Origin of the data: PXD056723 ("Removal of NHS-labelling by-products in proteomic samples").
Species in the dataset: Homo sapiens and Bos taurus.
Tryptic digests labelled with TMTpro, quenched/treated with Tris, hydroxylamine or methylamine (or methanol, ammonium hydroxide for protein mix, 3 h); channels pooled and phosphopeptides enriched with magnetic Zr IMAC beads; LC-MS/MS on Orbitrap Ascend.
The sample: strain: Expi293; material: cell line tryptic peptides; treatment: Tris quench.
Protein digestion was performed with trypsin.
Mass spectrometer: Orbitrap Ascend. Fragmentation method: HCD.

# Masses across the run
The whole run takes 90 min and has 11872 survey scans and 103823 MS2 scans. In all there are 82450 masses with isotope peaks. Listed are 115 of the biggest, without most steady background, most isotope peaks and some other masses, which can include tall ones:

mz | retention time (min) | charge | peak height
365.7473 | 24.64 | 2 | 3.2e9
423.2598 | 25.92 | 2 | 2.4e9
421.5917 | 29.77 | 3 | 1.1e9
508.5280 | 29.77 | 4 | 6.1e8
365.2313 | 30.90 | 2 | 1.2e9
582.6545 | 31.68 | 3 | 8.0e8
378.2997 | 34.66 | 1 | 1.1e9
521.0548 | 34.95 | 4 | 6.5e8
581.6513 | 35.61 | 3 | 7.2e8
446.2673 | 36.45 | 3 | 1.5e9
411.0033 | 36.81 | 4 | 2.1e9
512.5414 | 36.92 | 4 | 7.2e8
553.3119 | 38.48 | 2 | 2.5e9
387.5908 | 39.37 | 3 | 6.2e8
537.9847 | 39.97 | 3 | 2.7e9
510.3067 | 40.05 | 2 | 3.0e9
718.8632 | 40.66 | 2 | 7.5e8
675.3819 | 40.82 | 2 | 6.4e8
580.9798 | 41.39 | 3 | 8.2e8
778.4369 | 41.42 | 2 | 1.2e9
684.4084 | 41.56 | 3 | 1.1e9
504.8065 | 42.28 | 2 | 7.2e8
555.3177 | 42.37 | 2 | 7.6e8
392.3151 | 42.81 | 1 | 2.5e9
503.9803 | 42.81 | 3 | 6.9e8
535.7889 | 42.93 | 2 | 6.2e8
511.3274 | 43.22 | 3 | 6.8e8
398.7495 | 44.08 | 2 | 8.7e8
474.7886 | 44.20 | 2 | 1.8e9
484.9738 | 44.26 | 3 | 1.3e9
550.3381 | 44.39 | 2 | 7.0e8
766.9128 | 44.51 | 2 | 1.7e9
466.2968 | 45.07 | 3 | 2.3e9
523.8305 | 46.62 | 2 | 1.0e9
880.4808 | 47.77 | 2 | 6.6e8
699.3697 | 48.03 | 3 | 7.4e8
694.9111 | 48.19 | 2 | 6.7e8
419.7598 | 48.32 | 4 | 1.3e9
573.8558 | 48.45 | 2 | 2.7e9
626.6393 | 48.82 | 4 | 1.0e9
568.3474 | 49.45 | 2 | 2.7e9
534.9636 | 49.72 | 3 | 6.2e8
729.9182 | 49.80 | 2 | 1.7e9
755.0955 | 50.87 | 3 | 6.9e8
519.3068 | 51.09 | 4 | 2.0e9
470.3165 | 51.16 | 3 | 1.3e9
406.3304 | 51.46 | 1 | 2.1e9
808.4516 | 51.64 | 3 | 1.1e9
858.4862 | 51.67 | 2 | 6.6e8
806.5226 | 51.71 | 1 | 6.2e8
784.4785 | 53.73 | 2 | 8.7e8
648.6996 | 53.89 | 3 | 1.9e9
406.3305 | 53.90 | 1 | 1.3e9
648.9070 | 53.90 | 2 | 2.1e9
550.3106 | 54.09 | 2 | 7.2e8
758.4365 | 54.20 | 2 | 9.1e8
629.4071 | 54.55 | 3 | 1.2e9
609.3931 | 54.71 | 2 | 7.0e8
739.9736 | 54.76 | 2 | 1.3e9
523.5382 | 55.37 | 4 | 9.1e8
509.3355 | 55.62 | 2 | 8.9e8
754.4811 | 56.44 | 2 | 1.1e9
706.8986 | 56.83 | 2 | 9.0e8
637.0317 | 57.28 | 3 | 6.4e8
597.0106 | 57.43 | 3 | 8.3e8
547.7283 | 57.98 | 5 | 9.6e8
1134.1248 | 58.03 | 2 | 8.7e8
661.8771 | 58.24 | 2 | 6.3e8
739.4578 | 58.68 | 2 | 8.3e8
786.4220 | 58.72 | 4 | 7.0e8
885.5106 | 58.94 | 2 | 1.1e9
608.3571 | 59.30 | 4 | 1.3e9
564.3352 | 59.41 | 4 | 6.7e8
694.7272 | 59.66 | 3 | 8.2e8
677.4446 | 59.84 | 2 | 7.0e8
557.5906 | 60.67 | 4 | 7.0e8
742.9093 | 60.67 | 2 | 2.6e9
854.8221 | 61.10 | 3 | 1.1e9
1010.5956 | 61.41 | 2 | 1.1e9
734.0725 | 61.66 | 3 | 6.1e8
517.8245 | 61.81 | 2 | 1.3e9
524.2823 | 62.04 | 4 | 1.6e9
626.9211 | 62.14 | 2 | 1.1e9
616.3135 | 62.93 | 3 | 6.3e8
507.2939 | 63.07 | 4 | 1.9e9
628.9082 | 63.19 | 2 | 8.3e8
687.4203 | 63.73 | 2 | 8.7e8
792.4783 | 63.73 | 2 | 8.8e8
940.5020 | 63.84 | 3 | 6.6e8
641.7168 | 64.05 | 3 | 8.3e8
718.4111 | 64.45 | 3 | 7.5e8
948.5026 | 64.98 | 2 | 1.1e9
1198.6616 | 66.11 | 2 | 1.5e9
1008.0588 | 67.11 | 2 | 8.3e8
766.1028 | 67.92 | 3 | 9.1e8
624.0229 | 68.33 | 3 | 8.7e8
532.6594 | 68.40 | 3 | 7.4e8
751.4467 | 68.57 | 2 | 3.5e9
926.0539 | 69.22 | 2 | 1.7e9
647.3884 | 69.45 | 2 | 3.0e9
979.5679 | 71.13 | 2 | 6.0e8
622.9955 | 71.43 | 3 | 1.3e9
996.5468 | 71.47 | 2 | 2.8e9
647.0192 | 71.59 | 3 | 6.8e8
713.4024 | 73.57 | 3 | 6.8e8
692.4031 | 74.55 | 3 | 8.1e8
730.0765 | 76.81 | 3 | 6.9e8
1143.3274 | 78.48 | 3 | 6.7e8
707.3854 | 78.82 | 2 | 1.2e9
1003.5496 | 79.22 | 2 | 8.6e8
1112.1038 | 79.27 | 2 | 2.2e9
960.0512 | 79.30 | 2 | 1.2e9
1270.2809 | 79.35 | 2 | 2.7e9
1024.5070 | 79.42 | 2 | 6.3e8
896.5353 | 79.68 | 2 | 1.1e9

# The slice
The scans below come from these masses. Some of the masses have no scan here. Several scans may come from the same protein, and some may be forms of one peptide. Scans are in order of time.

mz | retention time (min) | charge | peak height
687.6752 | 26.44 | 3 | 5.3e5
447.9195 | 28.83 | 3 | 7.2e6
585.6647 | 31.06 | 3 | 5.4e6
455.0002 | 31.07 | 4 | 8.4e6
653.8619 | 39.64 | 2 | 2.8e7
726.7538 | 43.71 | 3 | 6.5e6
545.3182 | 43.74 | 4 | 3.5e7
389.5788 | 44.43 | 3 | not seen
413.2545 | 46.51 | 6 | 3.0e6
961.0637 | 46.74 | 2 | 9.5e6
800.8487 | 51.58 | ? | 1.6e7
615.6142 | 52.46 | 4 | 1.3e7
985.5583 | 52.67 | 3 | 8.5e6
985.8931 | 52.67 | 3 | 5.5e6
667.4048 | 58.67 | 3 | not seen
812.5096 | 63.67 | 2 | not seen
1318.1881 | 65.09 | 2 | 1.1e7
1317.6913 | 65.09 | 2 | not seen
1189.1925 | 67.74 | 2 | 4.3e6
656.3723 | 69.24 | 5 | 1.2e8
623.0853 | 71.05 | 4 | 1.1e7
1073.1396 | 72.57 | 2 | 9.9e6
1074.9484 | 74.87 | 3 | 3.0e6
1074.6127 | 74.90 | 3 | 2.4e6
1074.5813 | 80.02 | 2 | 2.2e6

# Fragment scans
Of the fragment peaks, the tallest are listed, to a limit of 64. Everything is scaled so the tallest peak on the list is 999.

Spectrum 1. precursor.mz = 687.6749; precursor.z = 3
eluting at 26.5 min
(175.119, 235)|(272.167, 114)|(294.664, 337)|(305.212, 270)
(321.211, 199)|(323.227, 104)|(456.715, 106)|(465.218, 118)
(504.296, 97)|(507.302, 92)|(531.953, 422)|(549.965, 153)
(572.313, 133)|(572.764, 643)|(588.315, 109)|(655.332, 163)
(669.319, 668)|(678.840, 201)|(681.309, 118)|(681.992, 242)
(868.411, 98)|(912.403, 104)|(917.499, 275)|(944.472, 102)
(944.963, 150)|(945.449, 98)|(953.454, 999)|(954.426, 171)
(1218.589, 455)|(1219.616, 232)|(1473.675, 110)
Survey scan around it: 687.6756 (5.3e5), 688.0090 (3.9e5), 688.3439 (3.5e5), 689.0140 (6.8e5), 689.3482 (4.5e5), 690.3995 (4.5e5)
Peaks accounted for: 175.119 [y1 +R]; 588.315 [y4 +QRE]; 294.664 [y4^2+]; 465.218 [y7^2+ +PED]; 572.764 [y9^2+ +SQ]; 917.499 [b6]; 912.403 [y7-NH3]; 456.715 [y7-NH3^2+]; 681.992 [prec-NH3^3+]; 305.212 [intact tag]
Assignment: (+304.21)-AQGQLDSQPEDQRER (0.90)

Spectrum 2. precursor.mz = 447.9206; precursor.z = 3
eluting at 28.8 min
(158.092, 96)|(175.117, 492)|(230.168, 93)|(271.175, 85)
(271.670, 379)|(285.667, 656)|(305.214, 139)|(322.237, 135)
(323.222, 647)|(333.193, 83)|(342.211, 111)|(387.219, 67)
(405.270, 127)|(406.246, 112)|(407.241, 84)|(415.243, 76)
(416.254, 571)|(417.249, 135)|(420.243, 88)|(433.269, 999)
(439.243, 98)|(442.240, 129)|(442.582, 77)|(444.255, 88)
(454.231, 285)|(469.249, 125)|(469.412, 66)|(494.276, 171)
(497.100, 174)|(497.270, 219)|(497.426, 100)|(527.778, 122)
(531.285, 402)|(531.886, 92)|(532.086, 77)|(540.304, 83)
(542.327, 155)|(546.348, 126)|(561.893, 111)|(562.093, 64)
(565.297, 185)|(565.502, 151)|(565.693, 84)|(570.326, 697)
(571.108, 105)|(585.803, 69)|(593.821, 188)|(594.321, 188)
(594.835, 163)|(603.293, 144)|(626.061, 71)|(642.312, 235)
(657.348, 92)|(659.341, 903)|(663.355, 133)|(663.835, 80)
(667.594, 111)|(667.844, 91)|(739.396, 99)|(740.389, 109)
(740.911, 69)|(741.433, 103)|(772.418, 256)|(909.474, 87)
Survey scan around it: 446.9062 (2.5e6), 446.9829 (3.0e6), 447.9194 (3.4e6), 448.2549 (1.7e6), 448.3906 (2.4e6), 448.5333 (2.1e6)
Peaks accounted for: 175.117 [y1 +R]; 416.254 [y4 +GAL]; 531.285 [y5 +D]; 659.341 [y6 +Q]; 772.418 [y7 +I]; 909.474 [y8 +H]; 433.269 [b1 +(+304.21)-Q]; 570.326 [b2 +H]; 285.667 [b2^2+]; 342.211 [b3^2+ +I]; 527.778 [b7^2+]; 158.092 [y1-NH3]; 271.175 [y2-NH3]; 642.312 [y6-NH3]; 405.270 [a1]; 542.327 [a2]; 442.240 [prec-NH3^3+]; 305.214 [intact tag]
Assignment: (+304.21)-QHIQDGALR (0.99)

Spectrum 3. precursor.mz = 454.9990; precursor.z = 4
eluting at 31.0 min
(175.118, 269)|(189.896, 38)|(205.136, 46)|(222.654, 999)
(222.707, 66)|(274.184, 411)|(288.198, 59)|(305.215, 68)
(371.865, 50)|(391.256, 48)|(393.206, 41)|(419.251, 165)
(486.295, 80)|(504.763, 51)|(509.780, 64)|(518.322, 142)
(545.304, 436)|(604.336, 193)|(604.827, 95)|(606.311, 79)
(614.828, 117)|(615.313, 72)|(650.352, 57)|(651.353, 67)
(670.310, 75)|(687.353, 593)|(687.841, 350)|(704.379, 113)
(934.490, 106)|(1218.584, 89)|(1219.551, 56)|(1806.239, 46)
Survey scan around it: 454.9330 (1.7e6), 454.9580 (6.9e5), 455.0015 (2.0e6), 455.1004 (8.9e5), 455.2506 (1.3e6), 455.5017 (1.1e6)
Peaks accounted for: 175.118 [y1 +R]; 222.654 [y3^2+ +LR]; 614.828 [y10^2+]; 650.352 [y11^2+ +A]; 419.251 [b1 +(+304.21)-N]; 518.322 [b2 +V]; 704.379 [b4 +AD]; 687.353 [b10^2+]; 606.311 [y10-NH3^2+]; 391.256 [a1]; 305.215 [intact tag]
Assignment: (+304.21)-NVADATRPEDLRR (0.98)

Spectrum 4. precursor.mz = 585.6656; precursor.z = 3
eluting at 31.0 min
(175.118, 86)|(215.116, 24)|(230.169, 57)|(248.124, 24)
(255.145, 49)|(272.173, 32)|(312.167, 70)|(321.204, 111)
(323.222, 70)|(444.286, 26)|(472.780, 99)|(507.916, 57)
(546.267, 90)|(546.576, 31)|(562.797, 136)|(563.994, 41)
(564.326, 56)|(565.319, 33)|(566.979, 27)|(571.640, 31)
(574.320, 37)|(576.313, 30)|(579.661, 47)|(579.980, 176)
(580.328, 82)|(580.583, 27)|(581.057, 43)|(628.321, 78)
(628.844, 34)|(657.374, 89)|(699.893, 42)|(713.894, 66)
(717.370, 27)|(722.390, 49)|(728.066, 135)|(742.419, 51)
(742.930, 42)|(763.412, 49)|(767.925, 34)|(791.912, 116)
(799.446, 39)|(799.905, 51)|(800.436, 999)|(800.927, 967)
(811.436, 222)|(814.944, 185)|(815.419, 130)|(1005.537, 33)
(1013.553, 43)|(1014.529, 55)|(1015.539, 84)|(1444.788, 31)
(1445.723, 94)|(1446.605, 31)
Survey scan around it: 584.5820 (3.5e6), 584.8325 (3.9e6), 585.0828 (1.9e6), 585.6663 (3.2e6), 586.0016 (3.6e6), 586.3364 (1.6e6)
Peaks accounted for: 175.118 [y1 +R]; 272.173 [y2 +P]; 811.436 [y8]; 472.780 [b5^2+]; 628.844 [b8^2+ +PSQ]; 657.374 [b9^2+ +G]; 713.894 [b10^2+ +L]; 742.419 [b11^2+ +G]; 255.145 [y2-NH3]; 312.167 [y3-NH3]; 579.661 [prec-H2O^3+]; 579.980 [prec-NH3^3+]
Assignment: (+304.21)-RLNQQPSQGLGPR (0.99)

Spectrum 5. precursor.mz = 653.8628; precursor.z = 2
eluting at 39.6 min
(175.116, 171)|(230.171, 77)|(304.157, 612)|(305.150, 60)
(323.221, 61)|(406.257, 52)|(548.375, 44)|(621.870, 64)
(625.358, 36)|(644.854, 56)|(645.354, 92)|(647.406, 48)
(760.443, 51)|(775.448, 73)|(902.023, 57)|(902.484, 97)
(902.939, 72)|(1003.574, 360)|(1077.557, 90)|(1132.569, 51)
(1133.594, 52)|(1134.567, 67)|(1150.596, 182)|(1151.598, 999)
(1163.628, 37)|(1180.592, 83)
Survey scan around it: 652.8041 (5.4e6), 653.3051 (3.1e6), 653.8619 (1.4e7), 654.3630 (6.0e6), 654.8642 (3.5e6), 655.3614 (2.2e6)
Peaks accounted for: 175.116 [y1 +R]; 304.157 [y2 +E]; 406.257 [b1 +(+304.21)-T]; 647.406 [b3 +QL]; 775.448 [b4 +Q]; 1003.574 [b6 +LD]; 644.854 [prec-H2O^2+]; 645.354 [prec-NH3^2+]
Assignment: (+304.21)-TQLQLDER (0.75)

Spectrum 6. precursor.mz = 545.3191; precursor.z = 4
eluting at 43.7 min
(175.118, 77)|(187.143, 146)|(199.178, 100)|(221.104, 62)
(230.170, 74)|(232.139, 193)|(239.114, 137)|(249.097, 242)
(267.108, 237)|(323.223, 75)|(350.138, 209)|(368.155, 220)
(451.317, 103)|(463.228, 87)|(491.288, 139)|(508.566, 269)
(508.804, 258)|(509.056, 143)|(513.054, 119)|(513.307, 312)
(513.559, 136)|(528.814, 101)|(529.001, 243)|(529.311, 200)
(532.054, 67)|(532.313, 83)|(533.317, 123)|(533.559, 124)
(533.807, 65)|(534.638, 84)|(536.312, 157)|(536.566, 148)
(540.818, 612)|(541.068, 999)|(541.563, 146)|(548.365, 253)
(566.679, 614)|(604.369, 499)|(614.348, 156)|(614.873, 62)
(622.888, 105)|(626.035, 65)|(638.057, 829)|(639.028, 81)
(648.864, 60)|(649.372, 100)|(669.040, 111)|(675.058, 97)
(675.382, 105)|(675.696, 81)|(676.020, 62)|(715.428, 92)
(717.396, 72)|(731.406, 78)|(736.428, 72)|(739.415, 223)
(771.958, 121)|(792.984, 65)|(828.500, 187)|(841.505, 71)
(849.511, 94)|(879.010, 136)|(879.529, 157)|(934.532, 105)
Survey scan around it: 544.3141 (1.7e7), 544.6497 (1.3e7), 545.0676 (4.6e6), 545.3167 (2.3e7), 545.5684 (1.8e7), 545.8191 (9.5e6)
Peaks accounted for: 175.118 [y1 +R]; 232.139 [y2 +G]; 736.428 [y10^2+]; 491.288 [y10^3+]; 792.984 [y11^2+ +L]; 849.511 [y12^2+ +L]; 566.679 [y12^3+]; 604.369 [y13^3+ +I]; 638.057 [y14^3+ +T]; 267.108 [b2 +(+42.01)-SH]; 368.155 [b3 +T]; 934.532 [b8]; 249.097 [b2-H2O]; 463.228 [b4-H2O]; 239.114 [a2]; 540.818 [prec-H2O^4+]; 541.068 [prec-NH3^4+]
Assignment: (+42.01)-SHTILLVQPTK(+304.21)RPEGR (0.99)

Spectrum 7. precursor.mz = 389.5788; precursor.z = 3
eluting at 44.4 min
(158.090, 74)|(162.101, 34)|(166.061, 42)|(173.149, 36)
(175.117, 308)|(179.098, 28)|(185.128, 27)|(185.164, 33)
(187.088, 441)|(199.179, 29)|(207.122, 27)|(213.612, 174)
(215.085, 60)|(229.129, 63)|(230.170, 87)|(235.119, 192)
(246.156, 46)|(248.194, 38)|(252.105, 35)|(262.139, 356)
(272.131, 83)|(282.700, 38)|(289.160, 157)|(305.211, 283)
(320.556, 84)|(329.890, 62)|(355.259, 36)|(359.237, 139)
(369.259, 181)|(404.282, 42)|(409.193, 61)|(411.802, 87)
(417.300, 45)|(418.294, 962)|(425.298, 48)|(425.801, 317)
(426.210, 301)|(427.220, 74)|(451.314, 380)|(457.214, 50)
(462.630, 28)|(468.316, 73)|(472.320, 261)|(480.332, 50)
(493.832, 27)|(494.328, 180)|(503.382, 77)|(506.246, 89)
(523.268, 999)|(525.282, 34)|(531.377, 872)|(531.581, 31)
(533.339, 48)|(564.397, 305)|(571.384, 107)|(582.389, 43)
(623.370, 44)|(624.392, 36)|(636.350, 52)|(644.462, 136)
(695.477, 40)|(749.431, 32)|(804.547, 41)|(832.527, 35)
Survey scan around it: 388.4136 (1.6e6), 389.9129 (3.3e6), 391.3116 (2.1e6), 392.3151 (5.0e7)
Peaks accounted for: 175.117 [y1 +R]; 289.160 [y2 +N]; 213.612 [y3^2+ +H]; 523.268 [y4 +P]; 262.139 [y4^2+]; 636.350 [y5 +L]; 749.431 [y6 +L]; 418.294 [b1 +(+304.21)-L]; 531.377 [b2 +L]; 644.462 [b3 +L]; 158.090 [y1-NH3]; 272.131 [y2-NH3]; 409.193 [y3-NH3]; 506.246 [y4-NH3]; 503.382 [a2]; 207.122 [internal-PH-CO]; 235.119 [internal-PH]; 252.105 [internal-HN]; 305.211 [intact tag]
Assignment: (+304.21)-LLLPHNR (0.99)

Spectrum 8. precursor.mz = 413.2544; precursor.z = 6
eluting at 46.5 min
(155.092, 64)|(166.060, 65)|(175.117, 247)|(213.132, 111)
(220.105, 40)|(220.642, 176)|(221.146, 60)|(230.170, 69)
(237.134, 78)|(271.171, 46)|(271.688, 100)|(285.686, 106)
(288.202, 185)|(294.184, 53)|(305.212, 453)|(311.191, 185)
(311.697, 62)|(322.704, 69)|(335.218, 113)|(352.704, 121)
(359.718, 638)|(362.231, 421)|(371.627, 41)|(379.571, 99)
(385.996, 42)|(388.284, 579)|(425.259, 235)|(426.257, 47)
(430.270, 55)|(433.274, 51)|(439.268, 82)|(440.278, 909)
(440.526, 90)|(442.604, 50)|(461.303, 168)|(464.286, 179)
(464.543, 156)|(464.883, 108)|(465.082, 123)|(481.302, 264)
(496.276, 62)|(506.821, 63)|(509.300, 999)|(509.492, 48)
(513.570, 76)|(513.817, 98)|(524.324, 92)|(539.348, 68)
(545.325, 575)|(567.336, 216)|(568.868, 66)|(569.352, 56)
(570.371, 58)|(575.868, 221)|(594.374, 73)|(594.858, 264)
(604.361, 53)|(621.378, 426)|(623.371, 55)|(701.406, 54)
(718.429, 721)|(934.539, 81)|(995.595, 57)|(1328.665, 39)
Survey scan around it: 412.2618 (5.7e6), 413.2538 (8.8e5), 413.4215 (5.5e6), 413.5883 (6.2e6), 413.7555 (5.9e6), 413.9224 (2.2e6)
Peaks accounted for: 175.117 [y1 +R]; 288.202 [y2 +I]; 425.259 [y3 +H]; 213.132 [y3^2+]; 362.231 [b1 +(+304.21)-G]; 509.300 [b2 +F]; 271.171 [y2-NH3]; 481.302 [a2]; 305.212 [intact tag]
Assignment: (+304.21)-GFIYK(+304.21)SK(+304.21)LAEHIR (0.50)

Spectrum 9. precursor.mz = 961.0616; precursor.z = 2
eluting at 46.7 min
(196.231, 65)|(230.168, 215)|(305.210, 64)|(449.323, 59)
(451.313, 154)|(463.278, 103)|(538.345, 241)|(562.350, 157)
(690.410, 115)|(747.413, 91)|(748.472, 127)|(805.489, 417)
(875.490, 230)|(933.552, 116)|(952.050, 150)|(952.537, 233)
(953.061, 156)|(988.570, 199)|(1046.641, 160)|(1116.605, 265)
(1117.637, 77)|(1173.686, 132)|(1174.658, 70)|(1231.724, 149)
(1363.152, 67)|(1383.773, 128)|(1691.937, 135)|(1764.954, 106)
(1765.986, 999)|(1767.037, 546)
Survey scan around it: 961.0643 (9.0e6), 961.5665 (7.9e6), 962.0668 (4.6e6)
Peaks accounted for: 451.313 [y1 +K(+304.21)]; 538.345 [y2 +S]; 748.472 [y4 +PI]; 805.489 [y5 +G]; 933.552 [y6 +Q]; 1046.641 [y7 +L]; 1231.724 [y9 +GQ]; 463.278 [b2 +(+304.21)-GT]; 562.350 [b3 +V]; 690.410 [b4 +Q]; 747.413 [b5 +G]; 875.490 [b6 +Q]; 988.570 [b7 +L]; 1116.605 [b8 +Q]; 1383.773 [b11 +GPI]; 952.050 [prec-H2O^2+]; 952.537 [prec-NH3^2+]; 305.210 [intact tag]
Assignment: (+304.21)-GTVQGQLQGPISK(+304.21) (0.99)

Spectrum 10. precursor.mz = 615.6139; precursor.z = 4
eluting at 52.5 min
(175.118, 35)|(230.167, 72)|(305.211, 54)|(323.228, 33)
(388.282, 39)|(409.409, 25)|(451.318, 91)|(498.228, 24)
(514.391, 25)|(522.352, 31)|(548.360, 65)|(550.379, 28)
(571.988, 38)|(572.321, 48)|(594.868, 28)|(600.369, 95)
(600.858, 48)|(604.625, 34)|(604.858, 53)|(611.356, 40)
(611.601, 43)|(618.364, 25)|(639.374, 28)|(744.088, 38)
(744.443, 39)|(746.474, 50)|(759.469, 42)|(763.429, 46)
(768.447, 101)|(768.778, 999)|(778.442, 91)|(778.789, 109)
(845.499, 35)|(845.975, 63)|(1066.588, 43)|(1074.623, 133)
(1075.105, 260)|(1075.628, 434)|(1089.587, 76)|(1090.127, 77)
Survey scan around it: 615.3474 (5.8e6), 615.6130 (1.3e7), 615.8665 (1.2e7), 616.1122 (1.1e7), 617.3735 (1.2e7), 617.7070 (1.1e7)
Peaks accounted for: none
Assignment: none found

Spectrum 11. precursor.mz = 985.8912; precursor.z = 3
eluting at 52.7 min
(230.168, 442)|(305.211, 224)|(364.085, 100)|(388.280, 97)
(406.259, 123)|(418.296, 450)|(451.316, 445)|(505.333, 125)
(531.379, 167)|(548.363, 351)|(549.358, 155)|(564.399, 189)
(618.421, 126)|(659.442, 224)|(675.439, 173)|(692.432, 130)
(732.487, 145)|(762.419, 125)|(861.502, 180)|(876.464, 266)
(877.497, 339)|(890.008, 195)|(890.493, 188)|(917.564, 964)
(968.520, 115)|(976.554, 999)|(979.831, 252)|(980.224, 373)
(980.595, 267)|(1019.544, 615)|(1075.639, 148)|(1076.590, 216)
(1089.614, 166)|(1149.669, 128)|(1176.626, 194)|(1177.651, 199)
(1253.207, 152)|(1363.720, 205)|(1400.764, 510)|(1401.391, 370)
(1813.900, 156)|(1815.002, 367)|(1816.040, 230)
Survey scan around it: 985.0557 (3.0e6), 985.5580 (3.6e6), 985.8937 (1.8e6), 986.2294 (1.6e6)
Peaks accounted for: 451.316 [y1 +K(+304.21)]; 564.399 [y2 +I]; 917.564 [y5 +PQQ]; 675.439 [y6^2+ +K(+304.21)]; 890.008 [y10^2+]; 418.296 [b1 +(+304.21)-L]; 531.379 [b2 +L]; 659.442 [b3 +Q]; 1089.614 [b7]; 305.211 [intact tag]
Assignment: (+304.21)-LLQTTNNSPMNSK(+304.21)PQQIK(+304.21) via the M+1 peak (0.80); alternatively (+304.21)-LLQTTN(+0.98)NSPMNSK(+304.21)PQQIK(+304.21) (0.05)
The extra dalton could be deamidation or an isotope peak.

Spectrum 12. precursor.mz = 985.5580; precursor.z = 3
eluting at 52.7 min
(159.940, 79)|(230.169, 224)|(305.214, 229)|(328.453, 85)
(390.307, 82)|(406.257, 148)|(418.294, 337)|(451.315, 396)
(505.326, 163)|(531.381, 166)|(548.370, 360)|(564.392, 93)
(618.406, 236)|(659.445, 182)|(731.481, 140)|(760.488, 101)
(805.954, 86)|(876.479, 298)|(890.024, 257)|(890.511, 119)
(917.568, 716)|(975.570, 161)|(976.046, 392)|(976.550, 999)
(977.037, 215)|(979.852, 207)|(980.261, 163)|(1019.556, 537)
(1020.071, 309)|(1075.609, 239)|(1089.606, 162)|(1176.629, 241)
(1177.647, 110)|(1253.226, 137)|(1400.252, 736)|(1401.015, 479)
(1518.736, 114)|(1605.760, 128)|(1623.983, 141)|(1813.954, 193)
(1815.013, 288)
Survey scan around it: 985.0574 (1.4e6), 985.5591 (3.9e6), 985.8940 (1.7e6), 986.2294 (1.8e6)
Peaks accounted for: 451.315 [y1 +K(+304.21)]; 564.392 [y2 +I]; 917.568 [y5 +PQQ]; 890.024 [y10^2+]; 418.294 [b1 +(+304.21)-L]; 531.381 [b2 +L]; 659.445 [b3 +Q]; 760.488 [b4 +T]; 975.570 [b6 +TN]; 1089.606 [b7 +N]; 1176.629 [b8 +S]; 1019.556 [b13^2+]; 390.307 [a1]; 305.214 [intact tag]
Assignment: (+304.21)-LLQTTNNSPMNSK(+304.21)PQQIK(+304.21) (0.99)

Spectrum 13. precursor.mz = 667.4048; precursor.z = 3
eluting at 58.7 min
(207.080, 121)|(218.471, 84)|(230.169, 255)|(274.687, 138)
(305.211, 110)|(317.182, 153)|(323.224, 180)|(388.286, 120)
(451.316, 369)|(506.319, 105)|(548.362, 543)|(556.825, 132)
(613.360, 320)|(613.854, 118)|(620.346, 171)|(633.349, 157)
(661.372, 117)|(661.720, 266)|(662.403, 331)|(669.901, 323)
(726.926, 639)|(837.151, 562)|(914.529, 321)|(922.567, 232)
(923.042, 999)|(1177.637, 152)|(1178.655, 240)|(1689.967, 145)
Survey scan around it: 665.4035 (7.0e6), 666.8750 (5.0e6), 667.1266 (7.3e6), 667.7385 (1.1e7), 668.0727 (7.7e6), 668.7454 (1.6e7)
Peaks accounted for: 451.316 [y1 +K(+304.21)]; 548.362 [y2 +P]; 274.687 [y2^2+]; 662.403 [y3 +N]; 633.349 [b3 +(+304.21)-GRD]; 317.182 [b3^2+]; 914.529 [b6 +PAL]; 556.825 [b8^2+ +PT]; 613.360 [b9^2+ +L]; 669.901 [b10^2+ +L]; 726.926 [b11^2+ +N]; 661.720 [prec-NH3^3+]; 305.211 [intact tag]
Assignment: (+304.21)-GRDPALPTLLNPK(+304.21) (0.99)

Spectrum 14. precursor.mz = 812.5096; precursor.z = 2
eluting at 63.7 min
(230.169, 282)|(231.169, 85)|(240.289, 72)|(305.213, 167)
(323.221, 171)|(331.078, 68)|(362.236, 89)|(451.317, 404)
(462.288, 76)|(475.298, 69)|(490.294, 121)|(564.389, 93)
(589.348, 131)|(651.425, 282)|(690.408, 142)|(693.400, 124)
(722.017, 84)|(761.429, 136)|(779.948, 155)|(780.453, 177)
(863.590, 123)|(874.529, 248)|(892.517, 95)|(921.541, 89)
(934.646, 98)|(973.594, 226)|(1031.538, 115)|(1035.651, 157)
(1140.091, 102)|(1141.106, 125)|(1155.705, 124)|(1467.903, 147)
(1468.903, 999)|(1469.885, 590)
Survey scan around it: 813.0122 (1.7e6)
Peaks accounted for: 451.317 [y1 +K(+304.21)]; 651.425 [y3 +SL]; 863.590 [y5 +LV]; 362.236 [b1 +(+304.21)-G]; 490.294 [b2 +Q]; 690.408 [b4 +VT]; 874.529 [b6 +AL]; 973.594 [b7 +V]; 1155.705 [b9-H2O]; 305.213 [intact tag]
Assignment: (+304.21)-GQVTALVSLK(+304.21) (0.99)

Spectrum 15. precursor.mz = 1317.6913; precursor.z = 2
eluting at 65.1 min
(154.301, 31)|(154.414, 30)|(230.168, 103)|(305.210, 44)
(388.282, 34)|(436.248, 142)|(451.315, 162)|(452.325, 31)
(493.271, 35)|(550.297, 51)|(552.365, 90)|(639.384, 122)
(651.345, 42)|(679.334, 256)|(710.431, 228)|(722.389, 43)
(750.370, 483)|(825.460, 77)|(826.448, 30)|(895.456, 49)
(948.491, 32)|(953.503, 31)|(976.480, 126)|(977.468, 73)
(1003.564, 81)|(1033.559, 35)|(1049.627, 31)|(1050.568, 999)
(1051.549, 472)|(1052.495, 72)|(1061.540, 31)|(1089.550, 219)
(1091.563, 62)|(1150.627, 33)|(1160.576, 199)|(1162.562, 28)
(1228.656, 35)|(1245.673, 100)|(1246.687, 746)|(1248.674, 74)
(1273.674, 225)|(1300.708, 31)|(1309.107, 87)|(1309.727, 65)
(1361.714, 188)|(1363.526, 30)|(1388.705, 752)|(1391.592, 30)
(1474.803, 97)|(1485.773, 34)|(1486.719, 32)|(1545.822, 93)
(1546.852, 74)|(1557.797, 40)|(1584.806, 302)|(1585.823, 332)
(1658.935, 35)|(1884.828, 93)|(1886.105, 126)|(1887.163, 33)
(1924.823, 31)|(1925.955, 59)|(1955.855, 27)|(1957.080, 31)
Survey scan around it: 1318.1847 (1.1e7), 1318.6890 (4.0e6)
Peaks accounted for: 451.315 [y1 +K(+304.21)]; 552.365 [y2 +T]; 639.384 [y3 +S]; 710.431 [y4 +A]; 825.460 [y5 +D]; 953.503 [y6 +Q]; 1050.568 [y7 +P]; 1246.687 [y9 +PV]; 1361.714 [y10 +D]; 1474.803 [y11 +L]; 1545.822 [y12 +A]; 1658.935 [y13 +L]; 436.248 [b1 +(+304.21)-M]; 493.271 [b2 +G]; 550.297 [b3 +G]; 679.334 [b4 +E]; 750.370 [b5 +A]; 976.480 [b7 +PE]; 1089.550 [b8 +L]; 1160.576 [b9 +A]; 1273.674 [b10 +L]; 1388.705 [b11 +D]; 1485.773 [b12 +P]; 1584.806 [b13 +V]; 1033.559 [y7-NH3]; 1228.656 [y9-H2O]; 1091.563 [y19-NH3^2+]; 651.345 [a4]; 1245.673 [a10]; 305.210 [intact tag]
Assignment: (+304.21)-MGGEAPELALDPVPQDASTK(+304.21) (0.99)

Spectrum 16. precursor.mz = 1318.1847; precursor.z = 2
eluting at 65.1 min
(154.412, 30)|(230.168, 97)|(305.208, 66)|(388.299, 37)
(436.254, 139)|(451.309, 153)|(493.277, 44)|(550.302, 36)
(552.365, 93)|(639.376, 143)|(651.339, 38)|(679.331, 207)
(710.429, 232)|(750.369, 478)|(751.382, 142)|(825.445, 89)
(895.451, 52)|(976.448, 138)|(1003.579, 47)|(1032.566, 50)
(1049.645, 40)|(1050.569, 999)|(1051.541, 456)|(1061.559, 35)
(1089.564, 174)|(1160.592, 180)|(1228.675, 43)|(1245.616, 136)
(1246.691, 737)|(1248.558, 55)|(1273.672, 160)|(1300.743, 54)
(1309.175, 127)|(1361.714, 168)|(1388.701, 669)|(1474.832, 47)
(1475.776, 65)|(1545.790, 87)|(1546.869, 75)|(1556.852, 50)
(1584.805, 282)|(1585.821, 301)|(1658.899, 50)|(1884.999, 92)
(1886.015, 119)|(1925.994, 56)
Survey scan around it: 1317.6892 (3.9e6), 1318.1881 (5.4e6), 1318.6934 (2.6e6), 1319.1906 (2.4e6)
Peaks accounted for: 451.309 [y1 +K(+304.21)]; 552.365 [y2 +T]; 710.429 [y4 +AS]; 825.445 [y5 +D]; 1050.569 [y7 +PQ]; 1246.691 [y9 +PV]; 1361.714 [y10 +D]; 1474.832 [y11 +L]; 1658.899 [y13 +LA]; 1884.999 [y15 +PE]; 436.254 [b1 +(+304.21)-M]; 493.277 [b2 +G]; 550.302 [b3 +G]; 679.331 [b4 +E]; 750.369 [b5 +A]; 1089.564 [b8 +PEL]; 1160.592 [b9 +A]; 1273.672 [b10 +L]; 1388.701 [b11 +D]; 1584.805 [b13 +PV]; 1032.566 [y7-H2O]; 1228.675 [y9-H2O]; 651.339 [a4]; 1061.559 [a8]; 1309.175 [prec-NH3^2+]; 1585.821 [b13 M+1]; 1886.015 [y15 M+1]
Assignment: (+304.21)-MGGEAPELALDPVPQDASTK(+304.21) via the M+1 peak (0.99)

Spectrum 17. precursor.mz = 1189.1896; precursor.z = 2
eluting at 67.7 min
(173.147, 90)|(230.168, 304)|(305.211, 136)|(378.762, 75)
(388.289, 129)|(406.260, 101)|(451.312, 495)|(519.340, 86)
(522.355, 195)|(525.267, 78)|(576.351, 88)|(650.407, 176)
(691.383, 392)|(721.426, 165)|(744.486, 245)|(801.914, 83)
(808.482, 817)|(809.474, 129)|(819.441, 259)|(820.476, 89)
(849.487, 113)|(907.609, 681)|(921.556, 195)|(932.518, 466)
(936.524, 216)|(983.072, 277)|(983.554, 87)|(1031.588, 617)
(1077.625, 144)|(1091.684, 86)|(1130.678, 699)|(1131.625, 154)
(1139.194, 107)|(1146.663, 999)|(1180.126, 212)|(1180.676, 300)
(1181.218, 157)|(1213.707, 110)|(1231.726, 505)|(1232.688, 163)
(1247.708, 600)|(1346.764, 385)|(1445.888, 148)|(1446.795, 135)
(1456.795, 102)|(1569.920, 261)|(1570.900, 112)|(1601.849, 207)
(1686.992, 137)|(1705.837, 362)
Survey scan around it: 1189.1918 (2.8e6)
Peaks accounted for: 451.312 [y1 +K(+304.21)]; 522.355 [y2 +A]; 650.407 [y3 +Q]; 849.487 [y5 +QA]; 936.524 [y6 +S]; 1146.663 [y8 +PI]; 1247.708 [y9 +T]; 1346.764 [y10 +V]; 1686.992 [y13 +QLV]; 406.260 [b1 +(+304.21)-T]; 576.351 [b3 +GI]; 691.383 [b4 +D]; 819.441 [b5 +Q]; 932.518 [b6 +L]; 1031.588 [b7 +V]; 1130.678 [b8 +V]; 1231.726 [b9 +T]; 1213.707 [b9-H2O]; 1180.676 [prec-NH3^2+]; 305.211 [intact tag]
Assignment: (+304.21)-TGIDQLVVTPISQAQAK(+304.21) (0.99)

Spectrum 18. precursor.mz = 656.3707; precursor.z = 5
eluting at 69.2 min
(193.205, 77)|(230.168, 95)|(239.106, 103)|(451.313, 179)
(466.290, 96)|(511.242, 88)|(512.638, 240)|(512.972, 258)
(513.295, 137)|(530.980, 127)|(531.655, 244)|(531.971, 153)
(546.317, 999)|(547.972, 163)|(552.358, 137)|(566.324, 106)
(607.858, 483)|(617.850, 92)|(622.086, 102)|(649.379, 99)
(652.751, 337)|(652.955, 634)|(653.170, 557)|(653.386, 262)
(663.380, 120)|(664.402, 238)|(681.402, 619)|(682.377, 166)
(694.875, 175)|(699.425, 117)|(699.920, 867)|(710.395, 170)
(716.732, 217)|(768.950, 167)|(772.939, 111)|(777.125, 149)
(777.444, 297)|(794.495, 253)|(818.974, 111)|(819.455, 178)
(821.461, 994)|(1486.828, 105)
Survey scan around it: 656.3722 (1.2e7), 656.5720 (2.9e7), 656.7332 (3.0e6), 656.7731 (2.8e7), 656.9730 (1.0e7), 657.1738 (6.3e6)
Peaks accounted for: none
Assignment: no confident match

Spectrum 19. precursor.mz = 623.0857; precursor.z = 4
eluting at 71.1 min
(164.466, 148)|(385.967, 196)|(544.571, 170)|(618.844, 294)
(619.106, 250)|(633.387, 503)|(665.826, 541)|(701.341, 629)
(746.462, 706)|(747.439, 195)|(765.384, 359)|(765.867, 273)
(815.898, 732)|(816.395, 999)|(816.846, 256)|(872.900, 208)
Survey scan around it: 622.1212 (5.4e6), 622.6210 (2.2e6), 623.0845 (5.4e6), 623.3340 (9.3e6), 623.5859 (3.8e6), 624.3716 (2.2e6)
Peaks accounted for: 665.826 [y11^2+]; 701.341 [y12^2+ +A]; 765.384 [y13^2+ +Q]; 815.898 [y14^2+ +T]; 633.387 [b4]; 746.462 [b5 +L]; 618.844 [prec-NH3^4+]; 816.395 [y14^2+ M+1]
Assignment: (+304.21)-LAGSLLTQALESHAEGFRER (0.90)

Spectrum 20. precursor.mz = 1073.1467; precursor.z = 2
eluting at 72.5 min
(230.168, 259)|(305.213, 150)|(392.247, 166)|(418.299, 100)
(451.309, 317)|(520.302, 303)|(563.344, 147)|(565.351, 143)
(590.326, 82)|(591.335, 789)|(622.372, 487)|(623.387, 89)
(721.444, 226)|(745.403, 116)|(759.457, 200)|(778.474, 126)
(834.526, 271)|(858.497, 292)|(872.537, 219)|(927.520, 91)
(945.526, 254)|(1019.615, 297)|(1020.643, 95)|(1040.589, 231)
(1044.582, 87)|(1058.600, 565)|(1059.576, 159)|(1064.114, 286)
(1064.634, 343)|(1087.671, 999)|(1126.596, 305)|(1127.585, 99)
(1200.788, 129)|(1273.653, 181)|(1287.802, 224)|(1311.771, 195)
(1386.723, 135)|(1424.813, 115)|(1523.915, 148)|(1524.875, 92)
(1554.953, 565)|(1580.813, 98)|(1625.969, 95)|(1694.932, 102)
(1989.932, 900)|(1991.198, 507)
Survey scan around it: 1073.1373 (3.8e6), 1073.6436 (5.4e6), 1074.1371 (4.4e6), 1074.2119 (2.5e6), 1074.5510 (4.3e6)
Peaks accounted for: 451.309 [y1 +K(+304.21)]; 565.351 [y2 +N]; 622.372 [y3 +G]; 721.444 [y4 +V]; 834.526 [y5 +L]; 1087.671 [y8 +PGV]; 1287.802 [y10 +SL]; 1554.953 [y13 +PGI]; 1625.969 [y14 +A]; 392.247 [b1 +(+304.21)-S]; 520.302 [b2 +Q]; 591.335 [b3 +A]; 745.403 [b5 +PG]; 858.497 [b6 +I]; 945.526 [b7 +S]; 1058.600 [b8 +L]; 1311.771 [b11 +PGV]; 1424.813 [b12 +L]; 1523.915 [b13 +V]; 1694.932 [b15 +GN]; 927.520 [b7-H2O]; 1040.589 [b8-H2O]; 563.344 [a3]; 1064.634 [prec-NH3^2+]; 305.213 [intact tag]
Assignment: (+304.21)-SQAPGISLPGVLVGNK(+304.21) (0.90)

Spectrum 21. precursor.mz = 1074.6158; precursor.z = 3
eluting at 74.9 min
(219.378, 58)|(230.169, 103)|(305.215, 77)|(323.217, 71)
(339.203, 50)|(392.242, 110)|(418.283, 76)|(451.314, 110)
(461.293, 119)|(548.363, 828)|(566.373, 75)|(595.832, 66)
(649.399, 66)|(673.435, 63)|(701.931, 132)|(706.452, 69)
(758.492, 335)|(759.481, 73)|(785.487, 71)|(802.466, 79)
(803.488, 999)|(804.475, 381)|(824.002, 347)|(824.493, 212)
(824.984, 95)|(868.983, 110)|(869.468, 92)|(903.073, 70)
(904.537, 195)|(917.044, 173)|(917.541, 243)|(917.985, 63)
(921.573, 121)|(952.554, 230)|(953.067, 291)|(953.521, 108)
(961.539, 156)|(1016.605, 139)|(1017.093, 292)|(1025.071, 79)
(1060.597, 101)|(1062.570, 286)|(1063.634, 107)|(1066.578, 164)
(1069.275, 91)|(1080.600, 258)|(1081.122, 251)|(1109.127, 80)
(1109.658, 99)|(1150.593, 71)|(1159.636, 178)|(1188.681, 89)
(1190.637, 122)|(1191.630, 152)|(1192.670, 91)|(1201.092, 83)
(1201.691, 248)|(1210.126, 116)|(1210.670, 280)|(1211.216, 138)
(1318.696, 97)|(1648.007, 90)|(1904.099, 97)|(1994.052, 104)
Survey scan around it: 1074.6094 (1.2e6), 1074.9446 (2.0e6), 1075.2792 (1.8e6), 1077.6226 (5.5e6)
Peaks accounted for: 451.314 [y1 +K(+304.21)]; 548.363 [y2 +P]; 706.452 [y4 +GT]; 803.488 [y5 +P]; 904.537 [y6 +T]; 1190.637 [y9 +QGT]; 595.832 [y9^2+]; 1318.696 [y10 +Q]; 392.242 [b1 +(+304.21)-S]; 461.293 [b3^2+ +PK(+304.21)]; 566.373 [b5^2+ +PL]; 673.435 [b7^2+ +LT]; 701.931 [b8^2+ +G]; 758.492 [b9^2+ +L]; 824.002 [b10^2+ +M]; 917.044 [b11^2+ +W]; 1904.099 [b12 +A]; 952.554 [b12^2+]; 1016.605 [b13^2+ +Q]; 1080.600 [b14^2+ +Q]; 1109.127 [b15^2+ +G]; 1159.636 [b16^2+ +T]; 785.487 [y5-H2O]; 1201.691 [b17-NH3^2+]; 917.541 [b11^2+ M+1]
Assignment: (+304.21)-SPK(+304.21)PLLTGLMWAQQGTTPGTPK(+304.21) (0.99)

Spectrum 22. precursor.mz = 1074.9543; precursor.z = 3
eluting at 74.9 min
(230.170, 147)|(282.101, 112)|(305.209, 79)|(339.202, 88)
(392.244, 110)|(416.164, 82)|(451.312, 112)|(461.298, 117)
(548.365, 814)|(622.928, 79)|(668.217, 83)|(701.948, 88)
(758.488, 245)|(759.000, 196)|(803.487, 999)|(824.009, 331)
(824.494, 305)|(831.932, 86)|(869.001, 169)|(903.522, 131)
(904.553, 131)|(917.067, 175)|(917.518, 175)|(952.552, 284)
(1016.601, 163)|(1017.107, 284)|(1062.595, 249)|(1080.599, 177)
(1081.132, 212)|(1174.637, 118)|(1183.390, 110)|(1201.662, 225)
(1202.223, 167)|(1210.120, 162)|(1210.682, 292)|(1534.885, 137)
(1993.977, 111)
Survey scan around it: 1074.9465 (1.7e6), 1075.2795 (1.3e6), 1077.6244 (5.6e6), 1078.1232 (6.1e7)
Peaks accounted for: 451.312 [y1 +K(+304.21)]; 548.365 [y2 +P]; 803.487 [y5 +PGT]; 904.553 [y6 +T]; 1062.595 [y8 +GT]; 392.244 [b1 +(+304.21)-S]; 461.298 [b3^2+ +PK(+304.21)]; 701.948 [b8^2+]; 758.488 [b9^2+ +L]; 824.009 [b10^2+ +M]; 917.067 [b11^2+ +W]; 952.552 [b12^2+ +A]; 1016.601 [b13^2+ +Q]; 1080.599 [b14^2+ +Q]; 1201.662 [b17-NH3^2+]; 1017.107 [b13^2+ M+1]
Assignment: (+304.21)-SPK(+304.21)PLLTGLMWAQQGTTPGTPK(+304.21) via the M+1 peak (0.85)

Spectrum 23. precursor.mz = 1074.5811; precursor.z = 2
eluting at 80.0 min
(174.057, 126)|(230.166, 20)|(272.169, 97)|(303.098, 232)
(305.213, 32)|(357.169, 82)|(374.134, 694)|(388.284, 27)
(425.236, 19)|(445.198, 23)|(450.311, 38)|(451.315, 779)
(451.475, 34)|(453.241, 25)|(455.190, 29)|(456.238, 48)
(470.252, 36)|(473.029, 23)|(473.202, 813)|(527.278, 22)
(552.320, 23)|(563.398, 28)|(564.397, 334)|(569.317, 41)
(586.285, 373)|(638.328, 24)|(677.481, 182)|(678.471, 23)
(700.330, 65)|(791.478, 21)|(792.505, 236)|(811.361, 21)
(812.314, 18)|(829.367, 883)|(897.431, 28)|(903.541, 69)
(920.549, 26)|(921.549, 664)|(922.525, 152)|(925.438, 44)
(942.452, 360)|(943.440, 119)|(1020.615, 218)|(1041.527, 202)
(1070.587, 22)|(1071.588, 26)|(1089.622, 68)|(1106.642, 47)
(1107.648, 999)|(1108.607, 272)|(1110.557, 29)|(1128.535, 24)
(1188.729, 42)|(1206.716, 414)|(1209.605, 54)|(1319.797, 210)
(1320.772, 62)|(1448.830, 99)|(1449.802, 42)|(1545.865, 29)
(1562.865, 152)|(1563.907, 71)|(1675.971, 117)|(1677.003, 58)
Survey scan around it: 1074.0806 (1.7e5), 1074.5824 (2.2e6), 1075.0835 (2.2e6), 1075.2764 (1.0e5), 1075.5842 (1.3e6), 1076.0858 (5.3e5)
Peaks accounted for: 451.315 [y1 +K(+304.21)]; 564.397 [y2 +L]; 677.481 [y3 +L]; 792.505 [y4 +D]; 921.549 [y5 +E]; 1020.615 [y6 +V]; 1107.648 [y7 +S]; 1206.716 [y8 +V]; 1319.797 [y9 +L]; 1448.830 [y10 +E]; 1675.971 [y12 +LN]; 174.057 [b1 +(+42.01)-M]; 303.098 [b2 +E]; 374.134 [b3 +A]; 473.202 [b4 +V]; 586.285 [b5 +L]; 700.330 [b6 +N]; 829.367 [b7 +E]; 942.452 [b8 +L]; 1041.527 [b9 +V]; 903.541 [y5-H2O]; 1545.865 [y11-NH3]; 455.190 [b4-H2O]; 811.361 [b7-H2O]; 1209.605 [b11-H2O]; 456.238 [internal-VLNE]; 470.252 [internal-LNEL]; 305.213 [intact tag]
Assignment: (+42.01)-MEAVLNELVSVEDLLK(+304.21) (0.99)

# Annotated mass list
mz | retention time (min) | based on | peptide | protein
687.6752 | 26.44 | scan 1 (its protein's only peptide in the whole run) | (+304.21)-AQGQLDSQPEDQRER | PHLDB3 (rests on one peptide)
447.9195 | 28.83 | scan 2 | (+304.21)-QHIQDGALR | MOGS
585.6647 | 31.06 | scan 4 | (+304.21)-RLNQQPSQGLGPR | GNL1
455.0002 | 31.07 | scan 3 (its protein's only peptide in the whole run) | (+304.21)-NVADATRPEDLRR | SRSF12 (rests on one peptide)
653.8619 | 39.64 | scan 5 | (+304.21)-TQLQLDER (uncertain) | SLC25A1, if the peptide is right
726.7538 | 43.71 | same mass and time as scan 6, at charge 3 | (+42.01)-SHTILLVQPTK(+304.21)RPEGR | ERH
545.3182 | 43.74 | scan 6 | (+42.01)-SHTILLVQPTK(+304.21)RPEGR | ERH
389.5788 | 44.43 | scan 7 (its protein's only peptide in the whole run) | (+304.21)-LLLPHNR | LRRC58 (rests on one peptide)
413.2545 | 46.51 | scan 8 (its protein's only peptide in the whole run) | (+304.21)-GFIYK(+304.21)SK(+304.21)LAEHIR (only a guess) | ZNF786, if the peptide is right (rests on one peptide)
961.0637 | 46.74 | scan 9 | (+304.21)-GTVQGQLQGPISK(+304.21) | ACYP1
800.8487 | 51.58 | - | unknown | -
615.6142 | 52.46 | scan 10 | unknown | -
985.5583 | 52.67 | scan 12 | (+304.21)-LLQTTNNSPMNSK(+304.21)PQQIK(+304.21) | GTPBP1
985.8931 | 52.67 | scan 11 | (+304.21)-LLQTTNNSPMNSK(+304.21)PQQIK(+304.21) via the M+1 peak (uncertain) | GTPBP1
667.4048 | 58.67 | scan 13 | (+304.21)-GRDPALPTLLNPK(+304.21) | MOGS
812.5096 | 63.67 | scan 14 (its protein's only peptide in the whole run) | (+304.21)-GQVTALVSLK(+304.21) | BCCIP (rests on one peptide)
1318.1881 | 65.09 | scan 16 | (+304.21)-MGGEAPELALDPVPQDASTK(+304.21) via the M+1 peak | BAX
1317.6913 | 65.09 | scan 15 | (+304.21)-MGGEAPELALDPVPQDASTK(+304.21) | BAX
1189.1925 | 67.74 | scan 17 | (+304.21)-TGIDQLVVTPISQAQAK(+304.21) | DHX8
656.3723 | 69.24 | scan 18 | unknown | -
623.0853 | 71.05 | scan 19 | (+304.21)-LAGSLLTQALESHAEGFRER | MOGS
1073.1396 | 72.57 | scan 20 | (+304.21)-SQAPGISLPGVLVGNK(+304.21) | IFT27
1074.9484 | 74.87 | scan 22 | (+304.21)-SPK(+304.21)PLLTGLMWAQQGTTPGTPK(+304.21) via the M+1 peak | MOGS
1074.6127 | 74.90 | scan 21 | (+304.21)-SPK(+304.21)PLLTGLMWAQQGTTPGTPK(+304.21) | MOGS
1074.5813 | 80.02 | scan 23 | (+42.01)-MEAVLNELVSVEDLLK(+304.21) | FIS1

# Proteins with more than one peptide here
- Scans 2, 13, 19, 21 and 22: 4 peptides of Mannosyl-oligosaccharide glucosidase (MOGS, Q13724). These scans cover residues 111-132, 159-167, 352-371 and 564-576 of its 837 residues.